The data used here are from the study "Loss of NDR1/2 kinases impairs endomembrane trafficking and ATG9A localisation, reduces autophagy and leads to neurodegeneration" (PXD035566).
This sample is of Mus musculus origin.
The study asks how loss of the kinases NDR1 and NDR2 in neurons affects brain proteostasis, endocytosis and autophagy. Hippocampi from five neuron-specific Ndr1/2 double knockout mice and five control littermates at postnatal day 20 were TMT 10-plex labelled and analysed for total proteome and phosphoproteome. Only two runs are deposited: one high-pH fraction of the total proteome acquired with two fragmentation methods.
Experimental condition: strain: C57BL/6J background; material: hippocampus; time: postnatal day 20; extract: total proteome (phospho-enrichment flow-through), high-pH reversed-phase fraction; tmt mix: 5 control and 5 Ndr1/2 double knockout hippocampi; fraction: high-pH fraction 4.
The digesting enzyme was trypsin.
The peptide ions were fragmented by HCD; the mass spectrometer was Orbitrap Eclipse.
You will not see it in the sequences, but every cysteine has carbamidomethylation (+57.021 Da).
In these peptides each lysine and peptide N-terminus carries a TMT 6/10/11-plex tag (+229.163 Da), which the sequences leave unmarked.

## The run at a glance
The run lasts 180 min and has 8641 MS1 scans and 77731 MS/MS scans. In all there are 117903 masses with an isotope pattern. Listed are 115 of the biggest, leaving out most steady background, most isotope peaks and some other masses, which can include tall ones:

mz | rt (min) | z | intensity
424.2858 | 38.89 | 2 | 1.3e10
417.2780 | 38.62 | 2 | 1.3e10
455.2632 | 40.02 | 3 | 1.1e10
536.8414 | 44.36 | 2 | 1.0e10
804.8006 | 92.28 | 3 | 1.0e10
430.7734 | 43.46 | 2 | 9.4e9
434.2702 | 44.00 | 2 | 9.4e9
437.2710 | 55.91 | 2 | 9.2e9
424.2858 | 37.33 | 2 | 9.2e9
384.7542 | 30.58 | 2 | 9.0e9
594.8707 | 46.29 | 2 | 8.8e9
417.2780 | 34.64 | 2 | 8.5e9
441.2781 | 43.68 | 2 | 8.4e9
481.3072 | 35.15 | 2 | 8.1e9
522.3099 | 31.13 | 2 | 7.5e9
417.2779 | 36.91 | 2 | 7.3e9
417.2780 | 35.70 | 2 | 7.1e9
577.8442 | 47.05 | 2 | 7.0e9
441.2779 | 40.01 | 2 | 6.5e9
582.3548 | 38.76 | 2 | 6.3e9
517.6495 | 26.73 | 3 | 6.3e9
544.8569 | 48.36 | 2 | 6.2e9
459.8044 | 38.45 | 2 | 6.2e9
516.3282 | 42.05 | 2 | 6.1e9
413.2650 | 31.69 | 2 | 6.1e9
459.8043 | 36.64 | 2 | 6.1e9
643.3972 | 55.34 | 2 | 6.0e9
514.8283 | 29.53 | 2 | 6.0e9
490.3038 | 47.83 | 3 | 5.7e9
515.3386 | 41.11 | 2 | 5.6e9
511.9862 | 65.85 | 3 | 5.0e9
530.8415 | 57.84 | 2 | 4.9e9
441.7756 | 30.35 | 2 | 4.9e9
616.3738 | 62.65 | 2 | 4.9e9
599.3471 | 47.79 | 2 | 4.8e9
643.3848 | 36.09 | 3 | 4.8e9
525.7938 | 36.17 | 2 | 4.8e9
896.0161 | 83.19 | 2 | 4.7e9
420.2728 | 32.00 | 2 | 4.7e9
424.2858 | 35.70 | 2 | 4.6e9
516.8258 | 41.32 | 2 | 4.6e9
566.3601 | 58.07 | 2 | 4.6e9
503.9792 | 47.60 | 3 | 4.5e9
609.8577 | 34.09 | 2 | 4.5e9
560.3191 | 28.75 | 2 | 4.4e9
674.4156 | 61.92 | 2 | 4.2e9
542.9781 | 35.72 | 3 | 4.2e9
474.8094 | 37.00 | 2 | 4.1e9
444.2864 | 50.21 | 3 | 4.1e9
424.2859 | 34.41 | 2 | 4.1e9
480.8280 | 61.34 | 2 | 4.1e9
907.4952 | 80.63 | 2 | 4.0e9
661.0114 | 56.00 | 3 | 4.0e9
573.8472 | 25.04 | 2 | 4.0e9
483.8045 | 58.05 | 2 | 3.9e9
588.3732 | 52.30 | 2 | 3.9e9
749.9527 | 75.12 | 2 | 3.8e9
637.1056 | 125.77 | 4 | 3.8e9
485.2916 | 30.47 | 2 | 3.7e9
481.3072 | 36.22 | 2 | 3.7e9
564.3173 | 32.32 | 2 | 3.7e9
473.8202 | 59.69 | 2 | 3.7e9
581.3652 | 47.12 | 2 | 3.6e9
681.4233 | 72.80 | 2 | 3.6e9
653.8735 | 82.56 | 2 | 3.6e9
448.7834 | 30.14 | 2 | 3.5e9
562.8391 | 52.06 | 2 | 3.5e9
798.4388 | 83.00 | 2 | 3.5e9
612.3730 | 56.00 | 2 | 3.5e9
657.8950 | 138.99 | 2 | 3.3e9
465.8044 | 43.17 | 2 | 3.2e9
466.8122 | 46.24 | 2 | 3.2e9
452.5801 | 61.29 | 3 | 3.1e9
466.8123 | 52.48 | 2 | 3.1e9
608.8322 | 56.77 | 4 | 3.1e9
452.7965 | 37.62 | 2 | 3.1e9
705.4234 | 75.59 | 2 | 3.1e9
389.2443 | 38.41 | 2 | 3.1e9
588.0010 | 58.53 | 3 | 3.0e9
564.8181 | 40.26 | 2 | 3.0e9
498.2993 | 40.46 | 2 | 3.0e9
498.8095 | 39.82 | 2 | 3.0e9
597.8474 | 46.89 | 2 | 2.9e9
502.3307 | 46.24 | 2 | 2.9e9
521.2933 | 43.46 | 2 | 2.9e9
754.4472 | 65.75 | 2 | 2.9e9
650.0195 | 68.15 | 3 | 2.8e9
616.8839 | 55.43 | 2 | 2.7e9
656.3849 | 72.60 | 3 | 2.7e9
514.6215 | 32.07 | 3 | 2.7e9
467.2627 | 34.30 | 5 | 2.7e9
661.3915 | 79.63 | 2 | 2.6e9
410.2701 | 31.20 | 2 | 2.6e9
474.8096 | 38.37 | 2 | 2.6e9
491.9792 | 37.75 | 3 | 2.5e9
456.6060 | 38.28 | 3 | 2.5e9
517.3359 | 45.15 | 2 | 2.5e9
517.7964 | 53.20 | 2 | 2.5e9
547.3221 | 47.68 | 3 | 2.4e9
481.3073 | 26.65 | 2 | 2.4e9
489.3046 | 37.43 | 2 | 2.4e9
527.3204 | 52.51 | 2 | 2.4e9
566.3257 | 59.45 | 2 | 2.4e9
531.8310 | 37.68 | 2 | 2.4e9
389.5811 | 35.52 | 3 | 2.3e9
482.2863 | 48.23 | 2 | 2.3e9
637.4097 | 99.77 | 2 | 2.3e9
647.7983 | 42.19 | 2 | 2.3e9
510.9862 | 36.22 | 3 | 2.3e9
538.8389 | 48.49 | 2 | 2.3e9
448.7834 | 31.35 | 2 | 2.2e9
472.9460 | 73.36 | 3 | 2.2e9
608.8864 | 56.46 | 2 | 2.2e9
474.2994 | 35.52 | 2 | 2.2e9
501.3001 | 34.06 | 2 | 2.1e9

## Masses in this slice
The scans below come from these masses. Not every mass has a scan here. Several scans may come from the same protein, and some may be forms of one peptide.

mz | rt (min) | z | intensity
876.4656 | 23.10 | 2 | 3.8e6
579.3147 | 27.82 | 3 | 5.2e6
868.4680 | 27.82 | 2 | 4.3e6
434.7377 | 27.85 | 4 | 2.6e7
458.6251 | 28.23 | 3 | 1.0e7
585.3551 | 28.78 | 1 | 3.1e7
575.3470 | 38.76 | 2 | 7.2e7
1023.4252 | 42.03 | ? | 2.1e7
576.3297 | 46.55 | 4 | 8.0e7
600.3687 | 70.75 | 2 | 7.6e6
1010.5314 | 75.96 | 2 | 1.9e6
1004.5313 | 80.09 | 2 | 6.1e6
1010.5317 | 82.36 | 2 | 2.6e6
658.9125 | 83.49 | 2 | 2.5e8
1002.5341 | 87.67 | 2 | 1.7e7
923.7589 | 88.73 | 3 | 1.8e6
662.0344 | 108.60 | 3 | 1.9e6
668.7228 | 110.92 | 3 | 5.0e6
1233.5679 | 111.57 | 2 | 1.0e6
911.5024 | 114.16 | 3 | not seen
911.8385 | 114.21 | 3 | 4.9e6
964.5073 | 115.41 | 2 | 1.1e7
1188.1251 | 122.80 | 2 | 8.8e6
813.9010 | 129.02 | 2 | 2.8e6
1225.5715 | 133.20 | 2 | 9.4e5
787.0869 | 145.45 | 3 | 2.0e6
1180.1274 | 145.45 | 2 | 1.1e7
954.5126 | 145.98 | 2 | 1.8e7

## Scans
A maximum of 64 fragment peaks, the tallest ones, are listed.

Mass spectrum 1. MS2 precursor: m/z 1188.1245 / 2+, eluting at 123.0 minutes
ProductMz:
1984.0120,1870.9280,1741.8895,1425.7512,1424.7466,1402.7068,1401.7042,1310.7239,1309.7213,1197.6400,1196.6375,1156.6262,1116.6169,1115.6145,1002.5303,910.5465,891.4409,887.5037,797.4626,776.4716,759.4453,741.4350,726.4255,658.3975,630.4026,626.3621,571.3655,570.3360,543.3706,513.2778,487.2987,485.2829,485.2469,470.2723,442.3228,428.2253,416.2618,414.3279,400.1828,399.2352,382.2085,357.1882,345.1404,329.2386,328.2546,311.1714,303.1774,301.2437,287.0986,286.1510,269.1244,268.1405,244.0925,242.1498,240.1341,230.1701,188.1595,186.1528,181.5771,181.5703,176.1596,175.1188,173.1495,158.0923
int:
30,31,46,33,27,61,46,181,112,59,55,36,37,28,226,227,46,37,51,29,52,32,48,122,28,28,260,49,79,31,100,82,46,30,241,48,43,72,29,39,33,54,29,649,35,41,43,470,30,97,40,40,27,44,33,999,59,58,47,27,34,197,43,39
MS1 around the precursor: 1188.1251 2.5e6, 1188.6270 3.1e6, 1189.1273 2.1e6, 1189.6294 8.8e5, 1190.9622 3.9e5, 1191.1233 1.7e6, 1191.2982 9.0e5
Fragment assignments: 175.1188 y1; 303.1774 y2; 416.2618 y3; 487.2987 y4; 329.2386 b1; 442.3228 b2; 571.3655 b3; 658.3975 b4; 759.4453 b5; 887.5037 b6; 1002.5303 b7; 1115.6145 b8; 1401.7042 b11; 158.0923 y1-NH3; 286.1510 y2-NH3; 399.2352 y3-NH3; 470.2723 y4-NH3; 570.3360 y5-CH4SO; 726.4255 y7-CH4SO; 797.4626 y8-CH4SO; 910.5465 y9-CH4SO; 1196.6375 y12-CH4SO; 1309.7213 y13-CH4SO; 1424.7466 y14-CH4SO; 741.4350 b5-H2O; 1870.9280 b16-H2O; 301.2437 a1; 414.3279 a2; 543.3706 a3; 630.4026 a4; 242.1498 int. LQ; 244.0925 int. QD; 287.0986 int. GND; 345.1404 int. TQD; 400.1828 int. DLGN; 230.1701 intact tag; 1116.6169 b8 13C; 1197.6400 y12-CH4SO 13C; 1310.7239 y13-CH4SO 13C; 1402.7068 b11 13C; 1425.7512 y14-CH4SO 13C
Candidate: VIESTQDLGNDLAGVM[Oxidation]ALQR - 0.99
Source protein: Spectrin beta chain, non-erythrocytic 1 (Sptbn1, Q62261)

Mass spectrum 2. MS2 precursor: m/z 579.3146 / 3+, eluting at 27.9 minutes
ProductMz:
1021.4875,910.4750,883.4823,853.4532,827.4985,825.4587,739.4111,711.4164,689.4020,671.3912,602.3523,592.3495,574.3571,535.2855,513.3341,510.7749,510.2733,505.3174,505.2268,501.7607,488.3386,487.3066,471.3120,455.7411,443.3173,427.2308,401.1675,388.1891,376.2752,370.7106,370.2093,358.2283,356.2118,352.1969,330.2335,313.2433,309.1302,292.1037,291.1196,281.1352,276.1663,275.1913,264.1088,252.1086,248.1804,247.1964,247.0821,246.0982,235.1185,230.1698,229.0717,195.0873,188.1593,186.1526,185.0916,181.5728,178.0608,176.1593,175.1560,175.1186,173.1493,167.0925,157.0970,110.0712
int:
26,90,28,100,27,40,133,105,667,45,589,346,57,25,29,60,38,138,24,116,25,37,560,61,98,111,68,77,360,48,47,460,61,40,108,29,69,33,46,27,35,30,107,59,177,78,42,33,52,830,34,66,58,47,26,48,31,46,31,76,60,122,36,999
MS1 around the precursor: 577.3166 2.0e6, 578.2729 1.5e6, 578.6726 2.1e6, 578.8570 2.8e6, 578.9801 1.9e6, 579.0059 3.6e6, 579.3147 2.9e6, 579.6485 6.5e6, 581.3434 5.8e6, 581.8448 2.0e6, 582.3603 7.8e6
Fragment assignments: 376.2752 y1; 505.3174 y2; 592.3495 y3; 689.4020 y4; 883.4823 y6; 358.2283 b1; 471.3120 b2; 602.3523 b3; 739.4111 b4; 370.2093 b4^2; 853.4532 b5; 427.2308 b5^2; 910.4750 b6; 455.7411 b6^2; 487.3066 y2-H2O; 671.3912 y4-H2O; 330.2335 a1; 443.3173 a2; 574.3571 a3; 711.4164 a4; 825.4587 a5; 157.0970 int. PS-CO; 167.0925 int. GH-CO; 185.0916 int. PS; 195.0873 int. GH; 235.1185 int. HP; 252.1086 int. HN; 309.1302 int. HNG; 110.0712 immonium H; 230.1698 intact tag
Candidate: QLMHNGHPSEK - 0.99
Source protein: Spectrin beta chain, non-erythrocytic 1 (Sptbn1, Q62261)

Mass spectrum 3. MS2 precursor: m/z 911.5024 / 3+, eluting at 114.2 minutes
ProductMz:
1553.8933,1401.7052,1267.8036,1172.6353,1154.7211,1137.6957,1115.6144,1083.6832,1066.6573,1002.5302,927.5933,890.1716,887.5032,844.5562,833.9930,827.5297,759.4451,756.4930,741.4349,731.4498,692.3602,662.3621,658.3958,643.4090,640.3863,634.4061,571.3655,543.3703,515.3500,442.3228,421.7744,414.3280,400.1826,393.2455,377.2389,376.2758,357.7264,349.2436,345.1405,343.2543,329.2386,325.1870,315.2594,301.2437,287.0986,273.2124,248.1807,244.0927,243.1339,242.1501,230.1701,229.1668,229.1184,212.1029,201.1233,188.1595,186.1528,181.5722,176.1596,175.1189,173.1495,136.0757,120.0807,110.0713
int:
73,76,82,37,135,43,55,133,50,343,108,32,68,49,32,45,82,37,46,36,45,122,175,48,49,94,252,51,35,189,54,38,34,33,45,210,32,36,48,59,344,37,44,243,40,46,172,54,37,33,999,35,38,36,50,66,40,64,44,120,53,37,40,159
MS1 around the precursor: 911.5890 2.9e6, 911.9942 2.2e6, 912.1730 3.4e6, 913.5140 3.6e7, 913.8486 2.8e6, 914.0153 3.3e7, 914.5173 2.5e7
Compared with scan 1, the neutral mass is about 357.25 Da heavier. The peaks in common include scan 1's b2, b3, b4, b5, b6, b7, b8 and b11. Moved by the same mass: that scan's y4 to 844.5562 (y5 here).
Fragment assignments: 376.2758 y1; 844.5562 y5; 329.2386 b1; 442.3228 b2; 571.3655 b3; 658.3958 b4; 759.4451 b5; 887.5032 b6; 1002.5302 b7; 1115.6144 b8; 1172.6353 b9; 1401.7052 b11; 515.3500 y2-NH3; 643.4090 y3-NH3; 756.4930 y4-NH3; 827.5297 y5-NH3; 927.5933 y6-CH4SO; 1083.6832 y8-CH4SO; 1154.7211 y9-CH4SO; 1267.8036 y10-CH4SO; 1553.8933 y13-CH4SO; 640.3863 b4-H2O; 741.4349 b5-H2O; 301.2437 a1; 414.3280 a2; 543.3703 a3; 731.4498 a5; 890.1716 p-CH4SO^3; 201.1233 int. DL-CO; 229.1184 int. DL; 242.1501 int. LQ; 243.1339 int. IE; 244.0927 int. QD; 287.0986 int. GND; 345.1405 int. TQD; 400.1826 int. DLGN; 230.1701 intact tag
Candidate: VIESTQDLGNDLAGVM[Oxidation]ALQRK - 0.99
Source protein: Spectrin beta chain, non-erythrocytic 1 (Sptbn1, Q62261)

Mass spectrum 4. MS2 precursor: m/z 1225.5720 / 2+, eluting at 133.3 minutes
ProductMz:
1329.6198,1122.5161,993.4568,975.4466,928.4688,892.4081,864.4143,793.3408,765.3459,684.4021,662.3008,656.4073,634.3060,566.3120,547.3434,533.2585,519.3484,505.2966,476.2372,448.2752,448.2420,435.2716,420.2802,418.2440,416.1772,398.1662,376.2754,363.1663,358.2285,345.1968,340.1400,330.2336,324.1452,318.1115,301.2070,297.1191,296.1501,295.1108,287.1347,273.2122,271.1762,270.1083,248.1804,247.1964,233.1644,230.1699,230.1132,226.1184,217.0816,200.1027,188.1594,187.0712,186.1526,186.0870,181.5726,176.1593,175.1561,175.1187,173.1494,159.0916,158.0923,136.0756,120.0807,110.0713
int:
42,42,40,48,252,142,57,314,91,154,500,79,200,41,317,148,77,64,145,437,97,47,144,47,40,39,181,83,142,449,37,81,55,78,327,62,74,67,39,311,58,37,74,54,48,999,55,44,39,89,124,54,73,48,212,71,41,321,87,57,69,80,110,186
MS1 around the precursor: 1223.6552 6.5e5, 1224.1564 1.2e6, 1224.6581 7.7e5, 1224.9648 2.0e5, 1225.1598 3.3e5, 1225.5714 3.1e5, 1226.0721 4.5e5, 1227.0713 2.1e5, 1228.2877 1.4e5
Fragment assignments: 175.1187 y1; 435.2716 y3; 566.3120 y4; 928.4688 y7; 1329.6198 y11; 345.1968 b1; 476.2372 b2; 533.2585 b3; 662.3008 b4; 793.3408 b5; 892.4081 b6; 993.4568 b7; 158.0923 y1-NH3; 271.1762 y2-NH3; 418.2440 y3-NH3; 975.4466 b7-H2O; 448.2420 a2; 634.3060 a4; 765.3459 a5; 864.4143 a6; 287.1347 int. TQG; 318.1115 int. MGE; 363.1663 int. AQY; 416.1772 int. QTDA; 120.0807 immonium F; 136.0756 immonium Y; 230.1699 intact tag
Candidate: DMGEMVTQGQTDAQYMFLR - 0.99
Source protein: Spectrin beta chain, non-erythrocytic 1 (Sptbn1, Q62261)

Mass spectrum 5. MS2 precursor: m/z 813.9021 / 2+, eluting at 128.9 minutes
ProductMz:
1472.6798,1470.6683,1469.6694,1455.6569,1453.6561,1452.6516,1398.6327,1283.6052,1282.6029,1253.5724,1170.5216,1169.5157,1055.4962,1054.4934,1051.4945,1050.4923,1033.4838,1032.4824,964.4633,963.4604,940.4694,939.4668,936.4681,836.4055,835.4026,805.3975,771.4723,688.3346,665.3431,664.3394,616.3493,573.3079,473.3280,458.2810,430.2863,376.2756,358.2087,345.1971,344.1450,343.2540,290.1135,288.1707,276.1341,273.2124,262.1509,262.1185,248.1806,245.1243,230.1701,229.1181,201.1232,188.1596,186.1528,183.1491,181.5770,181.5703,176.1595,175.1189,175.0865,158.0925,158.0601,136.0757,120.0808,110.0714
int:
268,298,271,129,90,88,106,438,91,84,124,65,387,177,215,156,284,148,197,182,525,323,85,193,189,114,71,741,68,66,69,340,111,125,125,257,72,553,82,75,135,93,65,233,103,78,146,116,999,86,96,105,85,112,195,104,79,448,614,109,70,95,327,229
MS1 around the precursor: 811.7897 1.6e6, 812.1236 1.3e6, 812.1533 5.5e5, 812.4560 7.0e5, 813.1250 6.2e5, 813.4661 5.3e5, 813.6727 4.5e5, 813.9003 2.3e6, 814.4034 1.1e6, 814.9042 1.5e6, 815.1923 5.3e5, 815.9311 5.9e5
Fragment assignments: 175.1189 y1; 262.1509 y2; 664.3394 y5; 939.4668 y7; 1054.4934 y8; 1169.5157 y9; 1282.6029 y10; 345.1971 b1; 458.2810 b2; 573.3079 b3; 688.3346 b4; 835.4026 b5; 963.4604 b6; 1050.4923 b7; 158.0925 y1-NH3; 245.1243 y2-NH3; 358.2087 y3-NH3; 1032.4824 b7-H2O; 430.2863 a2; 344.1450 int. LDD; 120.0808 immonium F; 230.1701 intact tag; 836.4055 b5 13C; 964.4633 b6 13C
Candidate: DLDDFQSW[Oxidation]LSR - 0.75
Source protein: Spectrin beta chain, non-erythrocytic 1 (Sptbn1, Q62261), if the peptide is right

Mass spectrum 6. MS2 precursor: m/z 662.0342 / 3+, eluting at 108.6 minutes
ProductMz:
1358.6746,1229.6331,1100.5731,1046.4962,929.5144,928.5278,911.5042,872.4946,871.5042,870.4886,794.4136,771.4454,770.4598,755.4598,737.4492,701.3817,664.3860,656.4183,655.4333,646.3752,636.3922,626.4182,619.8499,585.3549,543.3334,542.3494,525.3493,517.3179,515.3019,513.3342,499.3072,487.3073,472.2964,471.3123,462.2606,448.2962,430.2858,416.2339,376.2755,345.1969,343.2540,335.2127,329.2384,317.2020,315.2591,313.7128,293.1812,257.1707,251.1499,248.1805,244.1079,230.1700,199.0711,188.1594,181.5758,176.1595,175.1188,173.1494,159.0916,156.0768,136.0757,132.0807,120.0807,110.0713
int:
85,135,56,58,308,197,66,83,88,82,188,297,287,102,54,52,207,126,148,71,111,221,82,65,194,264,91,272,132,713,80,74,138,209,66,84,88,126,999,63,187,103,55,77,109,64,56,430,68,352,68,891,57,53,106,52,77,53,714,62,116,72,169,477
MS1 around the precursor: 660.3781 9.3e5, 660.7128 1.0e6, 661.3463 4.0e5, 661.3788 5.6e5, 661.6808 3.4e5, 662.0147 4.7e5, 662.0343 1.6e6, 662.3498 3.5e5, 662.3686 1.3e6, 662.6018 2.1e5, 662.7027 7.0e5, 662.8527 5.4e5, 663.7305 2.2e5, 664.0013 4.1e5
Fragment assignments: 376.2755 y1; 513.3342 y2; 257.1707 y2^2; 626.4182 y3; 313.7128 y3^2; 755.4598 y4; 870.4886 y5; 343.2540 b1; 471.3123 b2; 542.3494 b3; 655.4333 b4; 770.4598 b5; 871.5042 b6; 928.5278 b7; 1229.6331 b9; 1358.6746 b10; 737.4492 y4-H2O; 911.5042 b7-NH3; 315.2591 a1; 244.1079 int. GW; 251.1499 int. LH; 110.0713 immonium H; 159.0916 immonium W; 230.1700 intact tag
Candidate: LQALDTGWN[Deamidated]ELHK - 0.95
Source protein: Spectrin beta chain, non-erythrocytic 1 (Sptbn1, Q62261)

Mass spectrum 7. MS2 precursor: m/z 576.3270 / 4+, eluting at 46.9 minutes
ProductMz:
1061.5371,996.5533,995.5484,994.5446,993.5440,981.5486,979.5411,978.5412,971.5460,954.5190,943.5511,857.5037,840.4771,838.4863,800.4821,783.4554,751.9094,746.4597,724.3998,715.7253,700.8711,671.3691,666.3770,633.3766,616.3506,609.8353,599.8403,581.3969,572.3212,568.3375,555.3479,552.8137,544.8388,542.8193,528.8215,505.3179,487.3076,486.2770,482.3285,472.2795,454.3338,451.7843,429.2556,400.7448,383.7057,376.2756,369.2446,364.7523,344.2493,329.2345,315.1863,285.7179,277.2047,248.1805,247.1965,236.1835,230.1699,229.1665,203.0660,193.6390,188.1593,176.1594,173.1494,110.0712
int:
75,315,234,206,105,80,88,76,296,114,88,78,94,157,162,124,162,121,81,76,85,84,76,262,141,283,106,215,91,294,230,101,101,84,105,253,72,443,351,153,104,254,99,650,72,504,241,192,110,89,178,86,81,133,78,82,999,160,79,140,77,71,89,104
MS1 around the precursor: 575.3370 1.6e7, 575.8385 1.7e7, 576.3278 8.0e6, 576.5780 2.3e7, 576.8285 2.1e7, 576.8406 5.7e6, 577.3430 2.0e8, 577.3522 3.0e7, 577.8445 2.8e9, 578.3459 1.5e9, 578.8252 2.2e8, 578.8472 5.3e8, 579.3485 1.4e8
Fragment assignments: 376.2756 y1; 505.3179 y2; 633.3766 y3; 746.4597 y4; 451.7843 y5^2; 552.8137 y7^2; 609.8353 y8^2; 666.3770 y9^2; 751.9094 y11^2; 193.6390 b1^2; 800.4821 b5; 400.7448 b5^2; 857.5037 b6; 429.2556 b6^2; 971.5460 b7; 486.2770 b7^2; 542.8193 b8^2; 599.8403 b9^2; 700.8711 b11^2; 487.3076 y2-H2O; 616.3506 y3-NH3; 482.3285 b2-NH3; 581.3969 b3-NH3; 783.4554 b5-NH3; 840.4771 b6-NH3; 954.5190 b7-NH3; 943.5511 a7; 203.0660 int. SD; 230.1699 intact tag
Candidate: RLVSDGNINSDRIQEK - 0.99
Source protein: Spectrin beta chain, non-erythrocytic 1 (Sptbn1, Q62261)

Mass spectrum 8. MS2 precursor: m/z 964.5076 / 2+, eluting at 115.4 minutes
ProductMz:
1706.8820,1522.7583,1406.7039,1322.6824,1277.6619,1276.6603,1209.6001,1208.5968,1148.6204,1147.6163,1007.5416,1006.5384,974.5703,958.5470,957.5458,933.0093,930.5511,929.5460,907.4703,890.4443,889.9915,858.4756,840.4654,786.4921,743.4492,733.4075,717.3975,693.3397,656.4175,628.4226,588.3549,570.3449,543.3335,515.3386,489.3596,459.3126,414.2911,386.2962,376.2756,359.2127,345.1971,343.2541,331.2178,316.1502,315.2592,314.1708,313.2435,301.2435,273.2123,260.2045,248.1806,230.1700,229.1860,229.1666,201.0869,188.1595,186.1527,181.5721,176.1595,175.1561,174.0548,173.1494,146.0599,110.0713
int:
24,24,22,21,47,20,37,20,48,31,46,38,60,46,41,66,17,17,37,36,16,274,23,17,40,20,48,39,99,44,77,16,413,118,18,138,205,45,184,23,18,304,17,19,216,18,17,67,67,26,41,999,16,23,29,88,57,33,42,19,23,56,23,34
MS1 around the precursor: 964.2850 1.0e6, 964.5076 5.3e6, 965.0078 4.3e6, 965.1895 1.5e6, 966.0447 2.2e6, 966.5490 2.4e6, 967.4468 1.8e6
Fragment assignments: 376.2756 y1; 693.3397 y9^2; 343.2541 b1; 414.2911 b2; 543.3335 b3; 656.4175 b4; 743.4492 b5; 858.4756 b6; 957.5458 b7; 1147.6163 b8; 1276.6603 b9; 459.3126 y2-CH4SO; 588.3549 y3-CH4SO; 717.3975 y4-CH4SO; 907.4703 y5-CH4SO; 1006.5384 y6-CH4SO; 1208.5968 y8-CH4SO; 840.4654 b6-H2O; 315.2592 a1; 386.2962 a2; 515.3386 a3; 628.4226 a4; 929.5460 a7; 201.0869 int. AE; 314.1708 int. AEI; 316.1502 int. ISD; 230.1700 intact tag; 930.5511 a7 13C; 958.5470 b7 13C; 1007.5416 y6-CH4SO 13C
Candidate: LAEISDVW[Trp->Kynurenin]EEM[Oxidation]K - 0.90
Source protein: Spectrin beta chain, non-erythrocytic 1 (Sptbn1, Q62261)

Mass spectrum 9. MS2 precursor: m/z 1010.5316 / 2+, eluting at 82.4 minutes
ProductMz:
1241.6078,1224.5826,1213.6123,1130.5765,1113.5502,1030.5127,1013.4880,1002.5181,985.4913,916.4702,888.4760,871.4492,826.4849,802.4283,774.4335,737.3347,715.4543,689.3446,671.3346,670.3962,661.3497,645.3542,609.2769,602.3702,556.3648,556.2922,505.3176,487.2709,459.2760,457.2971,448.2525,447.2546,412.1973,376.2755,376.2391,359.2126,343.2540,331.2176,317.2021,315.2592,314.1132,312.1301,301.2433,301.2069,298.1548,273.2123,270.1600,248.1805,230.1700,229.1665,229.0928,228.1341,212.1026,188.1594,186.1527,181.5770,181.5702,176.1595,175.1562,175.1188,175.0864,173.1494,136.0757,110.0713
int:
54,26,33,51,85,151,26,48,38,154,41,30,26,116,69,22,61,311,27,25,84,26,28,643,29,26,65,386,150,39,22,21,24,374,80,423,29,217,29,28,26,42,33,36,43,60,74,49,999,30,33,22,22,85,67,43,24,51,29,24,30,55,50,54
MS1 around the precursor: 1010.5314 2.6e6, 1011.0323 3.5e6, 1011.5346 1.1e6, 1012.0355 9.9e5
Fragment assignments: 376.2755 y1; 505.3176 y2; 602.3702 y3; 715.4543 y4; 359.2126 b1; 487.2709 b2; 689.3446 b3; 802.4283 b4; 916.4702 b5; 1030.5127 b6; 826.4849 y5-NH3; 671.3346 b3-H2O; 1013.4880 b6-NH3; 1113.5502 b7-CH4SO; 1241.6078 b8-CH4SO; 331.2176 a1; 459.2760 a2; 661.3497 a3; 774.4335 a4; 888.4760 a5; 1002.5181 a6; 228.1341 int. LN; 229.0928 int. NN; 230.1700 intact tag
Candidate: EQW[Oxidation]LNNM[Oxidation]QIPEK - 0.75
Source protein: Spectrin beta chain, non-erythrocytic 1 (Sptbn1, Q62261), if the peptide is right

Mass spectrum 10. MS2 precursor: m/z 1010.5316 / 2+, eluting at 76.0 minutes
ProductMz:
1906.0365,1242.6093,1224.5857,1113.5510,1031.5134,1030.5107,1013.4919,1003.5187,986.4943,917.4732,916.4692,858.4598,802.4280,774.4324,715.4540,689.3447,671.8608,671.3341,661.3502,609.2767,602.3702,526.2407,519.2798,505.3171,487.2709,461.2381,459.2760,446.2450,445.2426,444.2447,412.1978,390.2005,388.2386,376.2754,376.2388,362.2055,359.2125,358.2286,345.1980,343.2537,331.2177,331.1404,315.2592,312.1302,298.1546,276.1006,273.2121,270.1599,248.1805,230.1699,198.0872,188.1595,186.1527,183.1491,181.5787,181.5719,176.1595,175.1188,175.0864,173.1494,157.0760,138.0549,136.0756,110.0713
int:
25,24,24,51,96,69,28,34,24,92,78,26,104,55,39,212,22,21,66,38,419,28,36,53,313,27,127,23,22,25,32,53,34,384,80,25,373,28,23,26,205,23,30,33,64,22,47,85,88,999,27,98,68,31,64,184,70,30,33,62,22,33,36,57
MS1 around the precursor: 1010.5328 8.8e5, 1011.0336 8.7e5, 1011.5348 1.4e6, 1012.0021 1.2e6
Fragment assignments: 376.2754 y1; 505.3171 y2; 602.3702 y3; 715.4540 y4; 359.2125 b1; 487.2709 b2; 689.3447 b3; 802.4280 b4; 916.4692 b5; 1030.5107 b6; 671.3341 b3-H2O; 1013.4919 b6-NH3; 1113.5510 b7-CH4SO; 331.2177 a1; 459.2760 a2; 661.3502 a3; 774.4324 a4; 276.1006 int. M[Oxidation]Q; 331.1404 int. QW[Oxidation]; 230.1699 intact tag
Candidate: EQW[Oxidation]LNNM[Oxidation]QIPEK - 0.75
Source protein: Spectrin beta chain, non-erythrocytic 1 (Sptbn1, Q62261), if the peptide is right

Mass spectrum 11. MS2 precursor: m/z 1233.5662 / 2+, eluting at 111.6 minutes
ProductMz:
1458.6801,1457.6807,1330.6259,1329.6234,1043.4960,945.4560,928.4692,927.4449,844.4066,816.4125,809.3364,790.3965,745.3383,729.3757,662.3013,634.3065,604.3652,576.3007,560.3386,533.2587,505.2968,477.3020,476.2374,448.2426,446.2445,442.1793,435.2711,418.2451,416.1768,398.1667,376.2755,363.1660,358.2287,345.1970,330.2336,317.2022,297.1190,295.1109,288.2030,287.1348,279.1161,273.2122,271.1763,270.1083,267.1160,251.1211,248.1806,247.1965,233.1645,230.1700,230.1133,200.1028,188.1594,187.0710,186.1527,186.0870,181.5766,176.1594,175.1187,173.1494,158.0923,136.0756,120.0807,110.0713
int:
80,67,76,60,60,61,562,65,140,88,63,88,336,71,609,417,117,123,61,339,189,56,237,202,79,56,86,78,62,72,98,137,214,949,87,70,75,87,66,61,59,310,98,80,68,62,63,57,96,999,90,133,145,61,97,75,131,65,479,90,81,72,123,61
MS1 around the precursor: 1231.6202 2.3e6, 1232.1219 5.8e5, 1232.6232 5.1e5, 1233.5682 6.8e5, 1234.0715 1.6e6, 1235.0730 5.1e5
Compared with scan 4, the neutral mass is about 15.99 Da heavier. Recurring here: that scan's b1, b2, b3, b4, y1, y3, y7 and y11. Moved by the same mass: scan 4's b5 to 809.3364.
Fragment assignments: 175.1187 y1; 288.2030 y2; 435.2711 y3; 729.3757 y5; 928.4692 y7; 1043.4960 y8; 1329.6234 y11; 1457.6807 y12; 345.1970 b1; 476.2374 b2; 533.2587 b3; 662.3013 b4; 809.3364 b5; 158.0923 y1-NH3; 271.1763 y2-NH3; 418.2451 y3-NH3; 745.3383 b5-CH4SO; 844.4066 b6-CH4SO; 945.4560 b7-CH4SO; 317.2022 a1; 448.2426 a2; 634.3065 a4; 186.0870 int. QG; 187.0710 int. GE; 200.1028 int. AQ; 230.1133 int. TQ; 251.1211 int. MF-CO; 267.1160 int. YM-CO; 279.1161 int. MF; 287.1348 int. TQG; 295.1109 int. YM; 363.1660 int. AQY; 416.1768 int. QTDA; 442.1793 int. YMF; 120.0807 immonium F; 136.0756 immonium Y; 230.1700 intact tag; 1330.6259 y11 13C; 1458.6801 y12 13C
Candidate: DMGEM[Oxidation]VTQGQTDAQYMFLR - 0.99
Source protein: Spectrin beta chain, non-erythrocytic 1 (Sptbn1, Q62261)

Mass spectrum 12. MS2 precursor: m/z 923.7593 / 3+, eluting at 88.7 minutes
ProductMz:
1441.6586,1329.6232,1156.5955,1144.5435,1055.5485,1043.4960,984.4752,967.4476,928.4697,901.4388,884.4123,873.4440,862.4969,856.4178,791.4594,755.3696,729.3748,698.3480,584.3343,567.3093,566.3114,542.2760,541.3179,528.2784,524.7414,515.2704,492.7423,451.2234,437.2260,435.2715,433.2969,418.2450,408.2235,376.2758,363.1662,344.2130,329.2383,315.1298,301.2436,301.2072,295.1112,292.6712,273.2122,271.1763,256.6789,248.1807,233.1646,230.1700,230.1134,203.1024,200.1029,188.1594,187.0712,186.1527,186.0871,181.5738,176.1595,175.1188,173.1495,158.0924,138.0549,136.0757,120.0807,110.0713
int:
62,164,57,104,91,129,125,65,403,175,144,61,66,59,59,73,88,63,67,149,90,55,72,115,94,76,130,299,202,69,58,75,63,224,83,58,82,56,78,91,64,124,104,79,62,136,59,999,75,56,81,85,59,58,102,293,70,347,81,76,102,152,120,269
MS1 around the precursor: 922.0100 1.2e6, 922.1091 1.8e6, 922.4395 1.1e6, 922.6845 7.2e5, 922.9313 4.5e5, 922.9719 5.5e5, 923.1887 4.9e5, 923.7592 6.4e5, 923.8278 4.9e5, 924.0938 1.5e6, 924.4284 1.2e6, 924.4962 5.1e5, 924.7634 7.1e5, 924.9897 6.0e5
Fragment assignments: 175.1188 y1; 435.2715 y3; 566.3114 y4; 729.3748 y5; 928.4697 y7; 1043.4960 y8; 1144.5435 y9; 1329.6232 y11; 967.4476 y16^2; 158.0924 y1-NH3; 271.1763 y2-NH3; 418.2450 y3-NH3; 584.3343 b3-CH4SO; 901.4388 b6-CH4SO; 315.1298 int. DAQ; 363.1662 int. AQY; 120.0807 immonium F; 136.0757 immonium Y; 230.1700 intact tag
Candidate: M[Oxidation]RDMGEM[Oxidation]VTQGQTDAQYMFLR - 0.30 / MRDM[Oxidation]GEM[Oxidation]VTQGQTDAQYMFLR - 0.30 / M[Oxidation]RDM[Oxidation]GEMVTQGQTDAQYMFLR - 0.25
Source protein: Spectrin beta chain, non-erythrocytic 1 (Sptbn1, Q62261)

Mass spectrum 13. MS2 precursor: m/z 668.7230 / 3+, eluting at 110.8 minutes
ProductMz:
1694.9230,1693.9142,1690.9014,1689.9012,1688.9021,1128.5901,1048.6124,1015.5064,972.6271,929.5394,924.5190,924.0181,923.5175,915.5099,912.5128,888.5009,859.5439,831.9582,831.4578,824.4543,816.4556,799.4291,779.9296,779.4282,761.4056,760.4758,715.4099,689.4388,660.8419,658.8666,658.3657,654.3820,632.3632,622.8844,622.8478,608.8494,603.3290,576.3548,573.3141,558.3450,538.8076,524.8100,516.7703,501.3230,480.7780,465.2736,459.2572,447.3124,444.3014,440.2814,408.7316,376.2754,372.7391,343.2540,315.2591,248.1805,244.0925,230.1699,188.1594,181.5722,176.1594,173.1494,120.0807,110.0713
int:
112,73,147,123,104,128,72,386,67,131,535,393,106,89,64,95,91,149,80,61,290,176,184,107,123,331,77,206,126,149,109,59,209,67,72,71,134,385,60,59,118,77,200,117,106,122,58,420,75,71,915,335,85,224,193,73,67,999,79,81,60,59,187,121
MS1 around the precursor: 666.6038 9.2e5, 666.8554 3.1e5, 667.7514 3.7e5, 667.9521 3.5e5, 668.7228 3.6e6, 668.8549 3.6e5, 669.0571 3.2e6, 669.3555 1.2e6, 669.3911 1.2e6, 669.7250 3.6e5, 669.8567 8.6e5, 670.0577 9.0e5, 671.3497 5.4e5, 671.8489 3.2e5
Fragment assignments: 376.2754 y1; 447.3124 y2; 576.3548 y3; 689.4388 y4; 760.4758 y5; 859.5439 y6; 972.6271 y7; 831.4578 y13^2; 343.2540 b1; 444.3014 b2; 501.3230 b3; 632.3632 b4; 761.4056 b5; 459.2572 b6^2; 516.7703 b7^2; 573.3141 b8^2; 622.8478 b9^2; 658.3657 b10^2; 779.4282 b12^2; 558.3450 y3-H2O; 1015.5064 b7-NH3; 1128.5901 b8-NH3; 315.2591 a1; 230.1699 intact tag; 658.8666 b10^2 13C; 779.9296 b12^2 13C; 831.9582 y13^2 13C
Candidate: LTGMERDLVAIEAK - 0.99
Source protein: Spectrin beta chain, non-erythrocytic 1 (Sptbn1, Q62261)

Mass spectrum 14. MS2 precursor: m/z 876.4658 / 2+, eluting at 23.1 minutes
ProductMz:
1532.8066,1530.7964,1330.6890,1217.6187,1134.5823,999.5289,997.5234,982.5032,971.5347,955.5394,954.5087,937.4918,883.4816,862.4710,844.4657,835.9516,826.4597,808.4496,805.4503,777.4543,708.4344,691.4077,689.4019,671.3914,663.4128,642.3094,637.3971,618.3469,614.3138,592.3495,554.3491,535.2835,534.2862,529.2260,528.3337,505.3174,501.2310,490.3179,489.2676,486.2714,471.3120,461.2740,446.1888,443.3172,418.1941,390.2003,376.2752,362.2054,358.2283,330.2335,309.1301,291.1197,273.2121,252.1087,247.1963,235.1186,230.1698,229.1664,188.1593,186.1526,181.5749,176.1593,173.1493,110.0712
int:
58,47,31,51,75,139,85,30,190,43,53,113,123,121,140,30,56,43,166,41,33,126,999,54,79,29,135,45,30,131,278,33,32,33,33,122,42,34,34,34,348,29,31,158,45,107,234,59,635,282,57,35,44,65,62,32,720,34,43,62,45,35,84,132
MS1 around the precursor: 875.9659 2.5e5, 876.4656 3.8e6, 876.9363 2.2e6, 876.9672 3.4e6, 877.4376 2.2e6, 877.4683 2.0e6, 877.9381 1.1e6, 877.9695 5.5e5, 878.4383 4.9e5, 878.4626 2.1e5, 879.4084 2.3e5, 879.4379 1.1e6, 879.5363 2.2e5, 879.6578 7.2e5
Compared with scan 2, this peptide measures about 16.00 Da heavier. The peaks in common include that scan's b1, b2, y1, y2, y3, y4 and y6. Shifted by that mass: scan 2's b3 to 618.3469.
Fragment assignments: 376.2752 y1; 505.3174 y2; 592.3495 y3; 689.4019 y4; 826.4597 y5; 883.4816 y6; 997.5234 y7; 1134.5823 y8; 358.2283 b1; 471.3120 b2; 618.3469 b3; 671.3914 y4-H2O; 808.4496 y5-H2O; 1217.6187 y9-CH4SO; 554.3491 b3-CH4SO; 691.4077 b4-CH4SO; 805.4503 b5-CH4SO; 862.4710 b6-CH4SO; 999.5289 b7-CH4SO; 330.2335 a1; 443.3172 a2; 844.4657 p-CH4SO^2; 235.1186 int. HP; 252.1087 int. HN; 309.1301 int. HNG; 446.1888 int. HNGH; 110.0712 immonium H; 230.1698 intact tag
Candidate: QLM[Oxidation]HNGHPSEK - 0.99
Source protein: Spectrin beta chain, non-erythrocytic 1 (Sptbn1, Q62261)

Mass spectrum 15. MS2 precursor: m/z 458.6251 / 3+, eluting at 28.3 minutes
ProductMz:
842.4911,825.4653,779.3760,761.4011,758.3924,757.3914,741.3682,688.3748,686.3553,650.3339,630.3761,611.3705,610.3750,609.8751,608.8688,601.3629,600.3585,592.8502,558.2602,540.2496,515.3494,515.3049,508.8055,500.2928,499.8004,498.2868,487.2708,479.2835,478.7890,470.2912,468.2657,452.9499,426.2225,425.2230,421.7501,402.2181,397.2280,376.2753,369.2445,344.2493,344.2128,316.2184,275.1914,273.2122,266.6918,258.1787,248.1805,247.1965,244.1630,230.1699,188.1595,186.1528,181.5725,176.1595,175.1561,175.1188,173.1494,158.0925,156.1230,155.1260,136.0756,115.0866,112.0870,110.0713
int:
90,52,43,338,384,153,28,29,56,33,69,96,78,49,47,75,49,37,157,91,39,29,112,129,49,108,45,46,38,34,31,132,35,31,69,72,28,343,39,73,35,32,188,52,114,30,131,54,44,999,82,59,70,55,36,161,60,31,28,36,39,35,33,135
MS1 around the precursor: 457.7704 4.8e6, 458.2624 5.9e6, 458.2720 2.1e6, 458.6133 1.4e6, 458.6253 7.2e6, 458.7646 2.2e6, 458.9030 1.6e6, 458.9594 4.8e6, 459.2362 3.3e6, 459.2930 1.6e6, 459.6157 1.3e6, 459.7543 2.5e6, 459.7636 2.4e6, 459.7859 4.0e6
Fragment assignments: 376.2753 y1; 266.6918 y2^2; 842.4911 b5; 421.7501 b5^2; 499.8004 b6^2; 515.3494 y2-NH3; 258.1787 y2-NH3^2; 630.3761 y3-NH3; 498.2868 b2-NH3; 611.3705 b3-NH3; 825.4653 b5-NH3; 452.9499 p-NH3^3; 112.0870 immonium R-NH3; 230.1699 intact tag
Candidate: RELVDRK - 0.70 / REIVDRK - 0.25
Source protein: Spectrin beta chain, non-erythrocytic 1 (Sptbn1, Q62261) (or a close relative)

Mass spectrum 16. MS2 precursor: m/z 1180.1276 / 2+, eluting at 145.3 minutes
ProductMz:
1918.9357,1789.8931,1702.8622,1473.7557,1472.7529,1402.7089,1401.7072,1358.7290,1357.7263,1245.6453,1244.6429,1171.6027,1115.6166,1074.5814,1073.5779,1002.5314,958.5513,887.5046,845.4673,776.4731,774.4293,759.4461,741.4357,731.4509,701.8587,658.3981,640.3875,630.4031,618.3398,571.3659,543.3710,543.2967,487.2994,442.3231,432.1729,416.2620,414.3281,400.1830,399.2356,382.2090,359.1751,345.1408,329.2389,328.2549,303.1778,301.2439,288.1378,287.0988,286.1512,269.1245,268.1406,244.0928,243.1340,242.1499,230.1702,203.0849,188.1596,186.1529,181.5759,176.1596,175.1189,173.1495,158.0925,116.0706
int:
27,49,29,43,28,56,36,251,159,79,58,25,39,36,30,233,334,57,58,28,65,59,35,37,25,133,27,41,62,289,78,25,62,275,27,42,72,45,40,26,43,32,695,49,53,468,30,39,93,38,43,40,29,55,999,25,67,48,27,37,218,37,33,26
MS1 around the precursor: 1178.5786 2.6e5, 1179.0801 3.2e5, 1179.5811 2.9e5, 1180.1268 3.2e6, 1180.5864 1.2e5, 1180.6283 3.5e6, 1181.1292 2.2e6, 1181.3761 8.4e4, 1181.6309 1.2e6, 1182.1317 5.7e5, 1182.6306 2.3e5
Against scan 1, this peptide measures about 15.99 Da lighter. Shared peaks include scan 1's b6, b7, b8, b11, y1, y2, y3 and y4.
Fragment assignments: 175.1189 y1; 303.1778 y2; 416.2620 y3; 487.2994 y4; 618.3398 y5; 774.4293 y7; 845.4673 y8; 958.5513 y9; 1073.5779 y10; 1244.6429 y12; 1357.7263 y13; 1472.7529 y14; 329.2389 b1; 442.3231 b2; 571.3659 b3; 658.3981 b4; 759.4461 b5; 887.5046 b6; 1002.5314 b7; 1115.6166 b8; 1401.7072 b11; 158.0925 y1-NH3; 286.1512 y2-NH3; 399.2356 y3-NH3; 640.3875 b4-H2O; 741.4357 b5-H2O; 301.2439 a1; 414.3281 a2; 543.3710 a3; 630.4031 a4; 731.4509 a5; 203.0849 int. MA; 242.1499 int. LQ; 243.1340 int. IE; 244.0928 int. QD; 287.0988 int. GND; 288.1378 int. GVM; 345.1408 int. TQD; 359.1751 int. AGVM; 400.1830 int. DLGN; 432.1729 int. STQD; 230.1702 intact tag; 1074.5814 y10 13C; 1245.6453 y12 13C; 1358.7290 y13 13C; 1402.7089 b11 13C; 1473.7557 y14 13C
Candidate: VIESTQDLGNDLAGVMALQR - 0.99
Source protein: Spectrin beta chain, non-erythrocytic 1 (Sptbn1, Q62261)

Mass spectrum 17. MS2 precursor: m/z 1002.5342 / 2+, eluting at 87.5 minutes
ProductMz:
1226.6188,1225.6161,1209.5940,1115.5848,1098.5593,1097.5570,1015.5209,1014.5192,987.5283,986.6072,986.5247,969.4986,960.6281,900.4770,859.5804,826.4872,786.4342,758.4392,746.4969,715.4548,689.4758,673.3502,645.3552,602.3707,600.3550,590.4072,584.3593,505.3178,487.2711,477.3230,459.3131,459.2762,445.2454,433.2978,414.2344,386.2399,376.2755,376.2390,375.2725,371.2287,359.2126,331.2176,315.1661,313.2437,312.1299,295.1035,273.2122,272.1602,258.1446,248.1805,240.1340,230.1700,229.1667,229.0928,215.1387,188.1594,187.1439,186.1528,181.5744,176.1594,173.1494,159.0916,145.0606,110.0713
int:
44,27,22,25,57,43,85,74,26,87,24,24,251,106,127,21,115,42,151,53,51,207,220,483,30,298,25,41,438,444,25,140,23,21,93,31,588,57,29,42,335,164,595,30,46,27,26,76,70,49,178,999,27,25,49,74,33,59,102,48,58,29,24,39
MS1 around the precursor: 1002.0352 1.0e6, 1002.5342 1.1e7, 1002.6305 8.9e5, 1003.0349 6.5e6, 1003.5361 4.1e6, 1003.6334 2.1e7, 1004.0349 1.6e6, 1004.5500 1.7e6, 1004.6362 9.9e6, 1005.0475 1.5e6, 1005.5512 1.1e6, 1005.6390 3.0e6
Fragment assignments: 376.2755 y1; 505.3178 y2; 602.3707 y3; 715.4548 y4; 359.2126 b1; 487.2711 b2; 673.3502 b3; 786.4342 b4; 900.4770 b5; 1014.5192 b6; 584.3593 y3-H2O; 826.4872 y5-NH3; 1097.5570 b7-CH4SO; 1225.6161 b8-CH4SO; 331.2176 a1; 459.2762 a2; 645.3552 a3; 758.4392 a4; 986.5247 a6; 159.0916 immonium W; 230.1700 intact tag; 987.5283 a6 13C; 1015.5209 b6 13C; 1098.5593 b7-CH4SO 13C
Candidate: EQWLNNM[Oxidation]QIPEK - 0.99
Source protein: Spectrin beta chain, non-erythrocytic 1 (Sptbn1, Q62261)

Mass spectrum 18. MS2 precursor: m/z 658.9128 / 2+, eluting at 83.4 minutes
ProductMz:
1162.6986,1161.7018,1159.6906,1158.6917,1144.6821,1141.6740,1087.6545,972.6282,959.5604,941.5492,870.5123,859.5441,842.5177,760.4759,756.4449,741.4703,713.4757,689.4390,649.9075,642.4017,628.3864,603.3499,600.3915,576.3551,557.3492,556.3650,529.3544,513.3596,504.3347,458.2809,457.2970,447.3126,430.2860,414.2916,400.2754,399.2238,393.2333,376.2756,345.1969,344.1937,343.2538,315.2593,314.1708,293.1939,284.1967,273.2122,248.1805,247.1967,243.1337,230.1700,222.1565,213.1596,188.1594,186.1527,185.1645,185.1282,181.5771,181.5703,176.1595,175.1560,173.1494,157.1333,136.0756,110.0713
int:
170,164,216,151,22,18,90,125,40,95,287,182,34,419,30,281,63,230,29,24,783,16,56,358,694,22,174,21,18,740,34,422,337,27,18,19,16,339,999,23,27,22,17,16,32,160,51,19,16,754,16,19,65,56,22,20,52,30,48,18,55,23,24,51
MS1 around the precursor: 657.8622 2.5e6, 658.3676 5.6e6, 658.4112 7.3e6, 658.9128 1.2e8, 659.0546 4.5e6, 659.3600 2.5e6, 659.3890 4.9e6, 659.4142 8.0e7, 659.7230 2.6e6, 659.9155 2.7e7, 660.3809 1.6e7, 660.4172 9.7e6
Compared with scan 13, the neutral mass is about 687.34 Da lighter. Shared peaks include that scan's y1, y2, y3, y4, y5, y6 and y7.
Fragment assignments: 376.2756 y1; 447.3126 y2; 576.3551 y3; 689.4390 y4; 760.4759 y5; 859.5441 y6; 972.6282 y7; 345.1969 b1; 458.2809 b2; 557.3492 b3; 628.3864 b4; 741.4703 b5; 870.5123 b6; 941.5492 b7; 842.5177 y6-NH3; 430.2860 a2; 529.3544 a3; 600.3915 a4; 713.4757 a5; 649.9075 p-H2O^2; 157.1333 int. AI-CO; 185.1282 int. AI; 185.1645 int. LV-CO; 213.1596 int. LV; 243.1337 int. IE; 284.1967 int. LVA; 314.1708 int. AIE; 230.1700 intact tag
Candidate: DLVAIEAK - 0.99
Source protein: Spectrin beta chain, non-erythrocytic 1 (Sptbn1, Q62261)

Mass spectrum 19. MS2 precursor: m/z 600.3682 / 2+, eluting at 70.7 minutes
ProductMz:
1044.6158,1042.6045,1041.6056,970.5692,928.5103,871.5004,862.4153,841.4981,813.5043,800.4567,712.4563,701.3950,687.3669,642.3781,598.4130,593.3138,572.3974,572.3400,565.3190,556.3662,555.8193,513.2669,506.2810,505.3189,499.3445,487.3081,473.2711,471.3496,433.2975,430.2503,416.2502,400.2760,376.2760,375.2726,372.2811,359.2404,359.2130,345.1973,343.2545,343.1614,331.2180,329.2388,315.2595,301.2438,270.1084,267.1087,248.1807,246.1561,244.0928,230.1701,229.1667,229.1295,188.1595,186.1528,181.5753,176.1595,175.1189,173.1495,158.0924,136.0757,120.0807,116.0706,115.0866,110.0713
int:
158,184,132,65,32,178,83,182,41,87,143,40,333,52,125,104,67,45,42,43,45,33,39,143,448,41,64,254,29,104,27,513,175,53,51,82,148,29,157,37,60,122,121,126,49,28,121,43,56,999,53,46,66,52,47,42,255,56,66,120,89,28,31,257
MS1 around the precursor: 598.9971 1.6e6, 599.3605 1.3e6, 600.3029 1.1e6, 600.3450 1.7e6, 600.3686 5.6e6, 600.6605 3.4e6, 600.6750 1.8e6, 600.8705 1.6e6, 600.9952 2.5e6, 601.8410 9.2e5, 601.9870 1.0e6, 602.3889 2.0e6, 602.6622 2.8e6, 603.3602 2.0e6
Fragment assignments: 175.1189 y1; 246.1561 y2; 359.2404 y3; 701.3950 y6; 800.4567 y7; 871.5004 y8; 329.2388 b1; 400.2760 b2; 499.3445 b3; 598.4130 b4; 712.4563 b5; 841.4981 b6; 158.0924 y1-NH3; 229.1295 y2-NH3; 301.2438 a1; 372.2811 a2; 471.3496 a3; 813.5043 a6; 343.1614 int. VNQ[Deamidated]; 230.1701 intact tag
Candidate: VAVVNQ[Deamidated]IAR - 0.90 / VAVVN[Deamidated]QIAR - 0.10
Source protein: Spectrin beta chain, non-erythrocytic 1 (Sptbn1, Q62261)

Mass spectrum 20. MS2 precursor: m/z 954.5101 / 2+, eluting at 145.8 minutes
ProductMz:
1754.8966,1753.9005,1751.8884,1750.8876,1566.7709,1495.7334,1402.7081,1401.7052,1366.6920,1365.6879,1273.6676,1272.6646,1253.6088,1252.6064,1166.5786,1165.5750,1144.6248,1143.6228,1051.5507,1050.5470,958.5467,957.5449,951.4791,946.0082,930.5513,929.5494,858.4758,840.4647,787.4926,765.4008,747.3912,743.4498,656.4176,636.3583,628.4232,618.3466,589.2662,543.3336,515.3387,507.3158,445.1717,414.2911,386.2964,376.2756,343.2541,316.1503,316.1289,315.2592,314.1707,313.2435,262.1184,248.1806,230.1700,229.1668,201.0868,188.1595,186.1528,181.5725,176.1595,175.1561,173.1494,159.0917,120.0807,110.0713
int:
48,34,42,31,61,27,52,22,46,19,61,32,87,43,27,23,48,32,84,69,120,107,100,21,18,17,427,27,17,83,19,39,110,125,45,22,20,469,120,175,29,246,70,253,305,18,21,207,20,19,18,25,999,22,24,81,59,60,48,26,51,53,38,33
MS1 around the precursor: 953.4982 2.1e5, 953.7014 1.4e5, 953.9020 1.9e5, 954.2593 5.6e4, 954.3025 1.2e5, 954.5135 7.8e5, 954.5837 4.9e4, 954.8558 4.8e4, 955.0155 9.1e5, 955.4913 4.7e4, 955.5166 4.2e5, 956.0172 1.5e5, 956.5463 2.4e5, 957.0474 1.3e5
Compared with scan 8, this peptide measures about 20.00 Da lighter. Shared peaks include that scan's b1, b2, b3, b4, b5, b6, b7 and y1.
Fragment assignments: 376.2756 y1; 507.3158 y2; 636.3583 y3; 765.4008 y4; 951.4791 y5; 1050.5470 y6; 1165.5750 y7; 1252.6064 y8; 1365.6879 y9; 343.2541 b1; 414.2911 b2; 543.3336 b3; 656.4176 b4; 743.4498 b5; 858.4758 b6; 957.5449 b7; 1143.6228 b8; 1272.6646 b9; 1401.7052 b10; 618.3466 y3-H2O; 747.3912 y4-H2O; 840.4647 b6-H2O; 315.2592 a1; 386.2964 a2; 515.3387 a3; 628.4232 a4; 929.5494 a7; 201.0868 int. AE; 314.1707 int. AEI; 316.1289 int. WE; 316.1503 int. ISD; 445.1717 int. WEE; 159.0917 immonium W; 230.1700 intact tag; 930.5513 a7 13C; 958.5467 b7 13C; 1051.5507 y6 13C; 1166.5786 y7 13C
Candidate: LAEISDVWEEMK - 0.99
Source protein: Spectrin beta chain, non-erythrocytic 1 (Sptbn1, Q62261)

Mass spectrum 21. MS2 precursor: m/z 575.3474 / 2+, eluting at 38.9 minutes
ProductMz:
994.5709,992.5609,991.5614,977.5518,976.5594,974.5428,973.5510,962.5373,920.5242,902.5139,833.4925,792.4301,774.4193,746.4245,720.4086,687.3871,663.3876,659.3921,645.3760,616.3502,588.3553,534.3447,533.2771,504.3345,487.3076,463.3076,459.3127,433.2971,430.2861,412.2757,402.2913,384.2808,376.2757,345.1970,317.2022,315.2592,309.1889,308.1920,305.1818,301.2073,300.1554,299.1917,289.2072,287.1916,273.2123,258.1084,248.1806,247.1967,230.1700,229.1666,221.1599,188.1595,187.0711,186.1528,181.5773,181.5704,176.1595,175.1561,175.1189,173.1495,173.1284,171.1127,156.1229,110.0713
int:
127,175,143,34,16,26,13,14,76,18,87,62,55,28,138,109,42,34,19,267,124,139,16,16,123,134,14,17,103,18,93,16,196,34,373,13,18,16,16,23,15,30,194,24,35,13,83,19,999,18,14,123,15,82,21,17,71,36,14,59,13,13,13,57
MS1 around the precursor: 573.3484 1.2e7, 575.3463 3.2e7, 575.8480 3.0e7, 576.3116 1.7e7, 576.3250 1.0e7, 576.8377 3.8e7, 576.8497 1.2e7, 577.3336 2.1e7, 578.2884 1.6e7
Fragment assignments: 376.2757 y1; 463.3076 y2; 534.3447 y3; 663.3876 y4; 720.4086 y5; 833.4925 y6; 317.2022 b1; 430.2861 b2; 487.3076 b3; 616.3502 b4; 687.3871 b5; 774.4193 b6; 645.3760 y4-H2O; 412.2757 b2-H2O; 289.2072 a1; 402.2913 a2; 459.3127 a3; 588.3553 a4; 659.3921 a5; 746.4245 a6; 171.1127 int. IG; 187.0711 int. GE; 258.1084 int. GEA; 300.1554 int. IGE; 230.1700 intact tag
Candidate: SIGEASK - 0.50 / SLGEASK - 0.50
Source protein: Spectrin beta chain, non-erythrocytic 1 (Sptbn1, Q62261) (or a close relative)

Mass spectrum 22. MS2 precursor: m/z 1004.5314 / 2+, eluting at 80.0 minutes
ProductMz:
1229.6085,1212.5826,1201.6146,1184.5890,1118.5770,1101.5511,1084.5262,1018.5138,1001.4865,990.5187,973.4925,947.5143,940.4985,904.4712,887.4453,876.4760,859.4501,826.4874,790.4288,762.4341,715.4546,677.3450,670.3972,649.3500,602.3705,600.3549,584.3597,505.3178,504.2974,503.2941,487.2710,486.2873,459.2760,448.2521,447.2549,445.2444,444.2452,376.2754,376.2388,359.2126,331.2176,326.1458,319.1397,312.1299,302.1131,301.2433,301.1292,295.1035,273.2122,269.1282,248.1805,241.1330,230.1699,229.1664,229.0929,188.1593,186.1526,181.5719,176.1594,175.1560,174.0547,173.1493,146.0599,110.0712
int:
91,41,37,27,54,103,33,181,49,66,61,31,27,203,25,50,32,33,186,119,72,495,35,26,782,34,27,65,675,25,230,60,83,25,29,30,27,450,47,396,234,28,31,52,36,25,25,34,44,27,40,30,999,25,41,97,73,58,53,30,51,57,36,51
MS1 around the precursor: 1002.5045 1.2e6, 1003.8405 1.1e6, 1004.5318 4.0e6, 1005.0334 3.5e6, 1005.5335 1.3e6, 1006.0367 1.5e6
Compared with scan 17, the neutral mass is about 3.99 Da heavier. The peaks in common include that scan's b1, b2, y1, y2, y3 and y4. Moved by the same mass: scan 17's b3 to 677.3450, b4 to 790.4288, b5 to 904.4712, b6 to 1018.5138.
Fragment assignments: 376.2754 y1; 505.3178 y2; 602.3705 y3; 715.4546 y4; 359.2126 b1; 487.2710 b2; 677.3450 b3; 790.4288 b4; 904.4712 b5; 1018.5138 b6; 584.3597 y3-H2O; 826.4874 y5-NH3; 1201.6146 y8-NH3; 887.4453 b5-NH3; 1001.4865 b6-NH3; 1101.5511 b7-CH4SO; 1229.6085 b8-CH4SO; 331.2176 a1; 459.2760 a2; 649.3500 a3; 762.4341 a4; 876.4760 a5; 990.5187 a6; 229.0929 int. NN; 319.1397 int. QW[Trp->Kynurenin]; 230.1699 intact tag
Candidate: EQW[Trp->Kynurenin]LNNM[Oxidation]QIPEK - 0.90
Source protein: Spectrin beta chain, non-erythrocytic 1 (Sptbn1, Q62261)

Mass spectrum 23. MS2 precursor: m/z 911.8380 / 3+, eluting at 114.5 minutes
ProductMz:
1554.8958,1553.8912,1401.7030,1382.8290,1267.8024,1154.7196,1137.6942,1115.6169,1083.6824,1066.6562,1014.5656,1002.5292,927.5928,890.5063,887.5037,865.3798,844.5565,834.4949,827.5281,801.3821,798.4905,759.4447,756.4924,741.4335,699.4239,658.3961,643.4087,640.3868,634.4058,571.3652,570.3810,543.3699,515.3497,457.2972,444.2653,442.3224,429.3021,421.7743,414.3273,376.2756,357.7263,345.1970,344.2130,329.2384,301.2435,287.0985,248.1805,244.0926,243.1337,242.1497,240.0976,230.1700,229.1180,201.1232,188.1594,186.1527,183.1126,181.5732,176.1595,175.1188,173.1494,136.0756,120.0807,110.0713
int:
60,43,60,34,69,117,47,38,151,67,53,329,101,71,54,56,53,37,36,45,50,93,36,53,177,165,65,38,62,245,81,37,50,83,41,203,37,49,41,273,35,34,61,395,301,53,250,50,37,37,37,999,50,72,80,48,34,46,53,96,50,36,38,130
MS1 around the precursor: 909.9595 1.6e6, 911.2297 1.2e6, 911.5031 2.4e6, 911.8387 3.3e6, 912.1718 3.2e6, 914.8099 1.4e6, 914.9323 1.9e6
Fragment assignments: 376.2756 y1; 844.5565 y5; 329.2384 b1; 442.3224 b2; 571.3652 b3; 658.3961 b4; 759.4447 b5; 887.5037 b6; 1002.5292 b7; 1115.6169 b8; 1401.7030 b11; 515.3497 y2-NH3; 643.4087 y3-NH3; 756.4924 y4-NH3; 827.5281 y5-NH3; 927.5928 y6-CH4SO; 1083.6824 y8-CH4SO; 1154.7196 y9-CH4SO; 1267.8024 y10-CH4SO; 1382.8290 y11-CH4SO; 1553.8912 y13-CH4SO; 640.3868 b4-H2O; 741.4335 b5-H2O; 301.2435 a1; 414.3273 a2; 543.3699 a3; 242.1497 int. LAG; 287.0985 int. GND; 230.1700 intact tag; 1554.8958 y13-CH4SO 13C
Candidate: VIESTQDLGNDLAGVM[Oxidation]ALQRK selected as M+1 - 0.99
Source protein: Spectrin beta chain, non-erythrocytic 1 (Sptbn1, Q62261)

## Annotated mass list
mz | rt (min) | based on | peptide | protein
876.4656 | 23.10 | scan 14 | QLM[Oxidation]HNGHPSEK | Sptbn1
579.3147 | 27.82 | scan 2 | QLMHNGHPSEK | Sptbn1
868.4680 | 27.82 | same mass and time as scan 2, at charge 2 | QLMHNGHPSEK | Sptbn1
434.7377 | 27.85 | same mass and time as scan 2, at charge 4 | QLMHNGHPSEK | Sptbn1
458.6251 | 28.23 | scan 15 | RELVDRK (I or L uncertain) | Sptbn1 (or a close relative)
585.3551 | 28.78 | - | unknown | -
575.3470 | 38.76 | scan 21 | SIGEASK (I or L uncertain) | Sptbn1 (or a close relative)
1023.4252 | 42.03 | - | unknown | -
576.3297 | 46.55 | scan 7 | RLVSDGNINSDRIQEK | Sptbn1
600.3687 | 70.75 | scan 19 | VAVVNQ[Deamidated]IAR (site uncertain) | Sptbn1
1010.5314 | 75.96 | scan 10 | EQW[Oxidation]LNNM[Oxidation]QIPEK (uncertain) | Sptbn1, if the peptide is right
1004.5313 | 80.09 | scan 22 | EQW[Trp->Kynurenin]LNNM[Oxidation]QIPEK | Sptbn1
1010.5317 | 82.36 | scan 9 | EQW[Oxidation]LNNM[Oxidation]QIPEK (uncertain) | Sptbn1, if the peptide is right
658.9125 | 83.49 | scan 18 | DLVAIEAK | Sptbn1
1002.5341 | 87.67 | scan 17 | EQWLNNM[Oxidation]QIPEK | Sptbn1
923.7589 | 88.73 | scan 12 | M[Oxidation]RDMGEM[Oxidation]VTQGQTDAQYMFLR (site uncertain) | Sptbn1
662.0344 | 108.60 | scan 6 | LQALDTGWN[Deamidated]ELHK | Sptbn1
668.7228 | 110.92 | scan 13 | LTGMERDLVAIEAK | Sptbn1
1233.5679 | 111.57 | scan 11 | DMGEM[Oxidation]VTQGQTDAQYMFLR | Sptbn1
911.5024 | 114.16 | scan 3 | VIESTQDLGNDLAGVM[Oxidation]ALQRK | Sptbn1
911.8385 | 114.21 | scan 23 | VIESTQDLGNDLAGVM[Oxidation]ALQRK selected as M+1 | Sptbn1
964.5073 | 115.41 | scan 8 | LAEISDVW[Trp->Kynurenin]EEM[Oxidation]K | Sptbn1
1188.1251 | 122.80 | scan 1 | VIESTQDLGNDLAGVM[Oxidation]ALQR | Sptbn1
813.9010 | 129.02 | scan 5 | DLDDFQSW[Oxidation]LSR (uncertain) | Sptbn1, if the peptide is right
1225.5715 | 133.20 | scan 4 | DMGEMVTQGQTDAQYMFLR | Sptbn1
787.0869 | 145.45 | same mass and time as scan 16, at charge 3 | VIESTQDLGNDLAGVMALQR | Sptbn1
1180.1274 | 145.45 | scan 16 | VIESTQDLGNDLAGVMALQR | Sptbn1
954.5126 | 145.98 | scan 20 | LAEISDVWEEMK | Sptbn1

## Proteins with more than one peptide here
- Scans 1, 2, 3, 4, 6, 7, 8, 11, 12, 13, 14, 15, 16, 17, 18, 19, 20, 21, 22 and 23: 14 peptides of Spectrin beta chain, non-erythrocytic 1 (Sptbn1, Q62261). These scans cover residues 869-880, 905-924, 941-947, 977-1011, 1037-1048, 1057-1063, 1121-1141, 1144-1156 and 1234-1249 of its 2363 residues. 2 of the peptides could also come from a close relative. Scans 5, 9 and 10 may belong here too.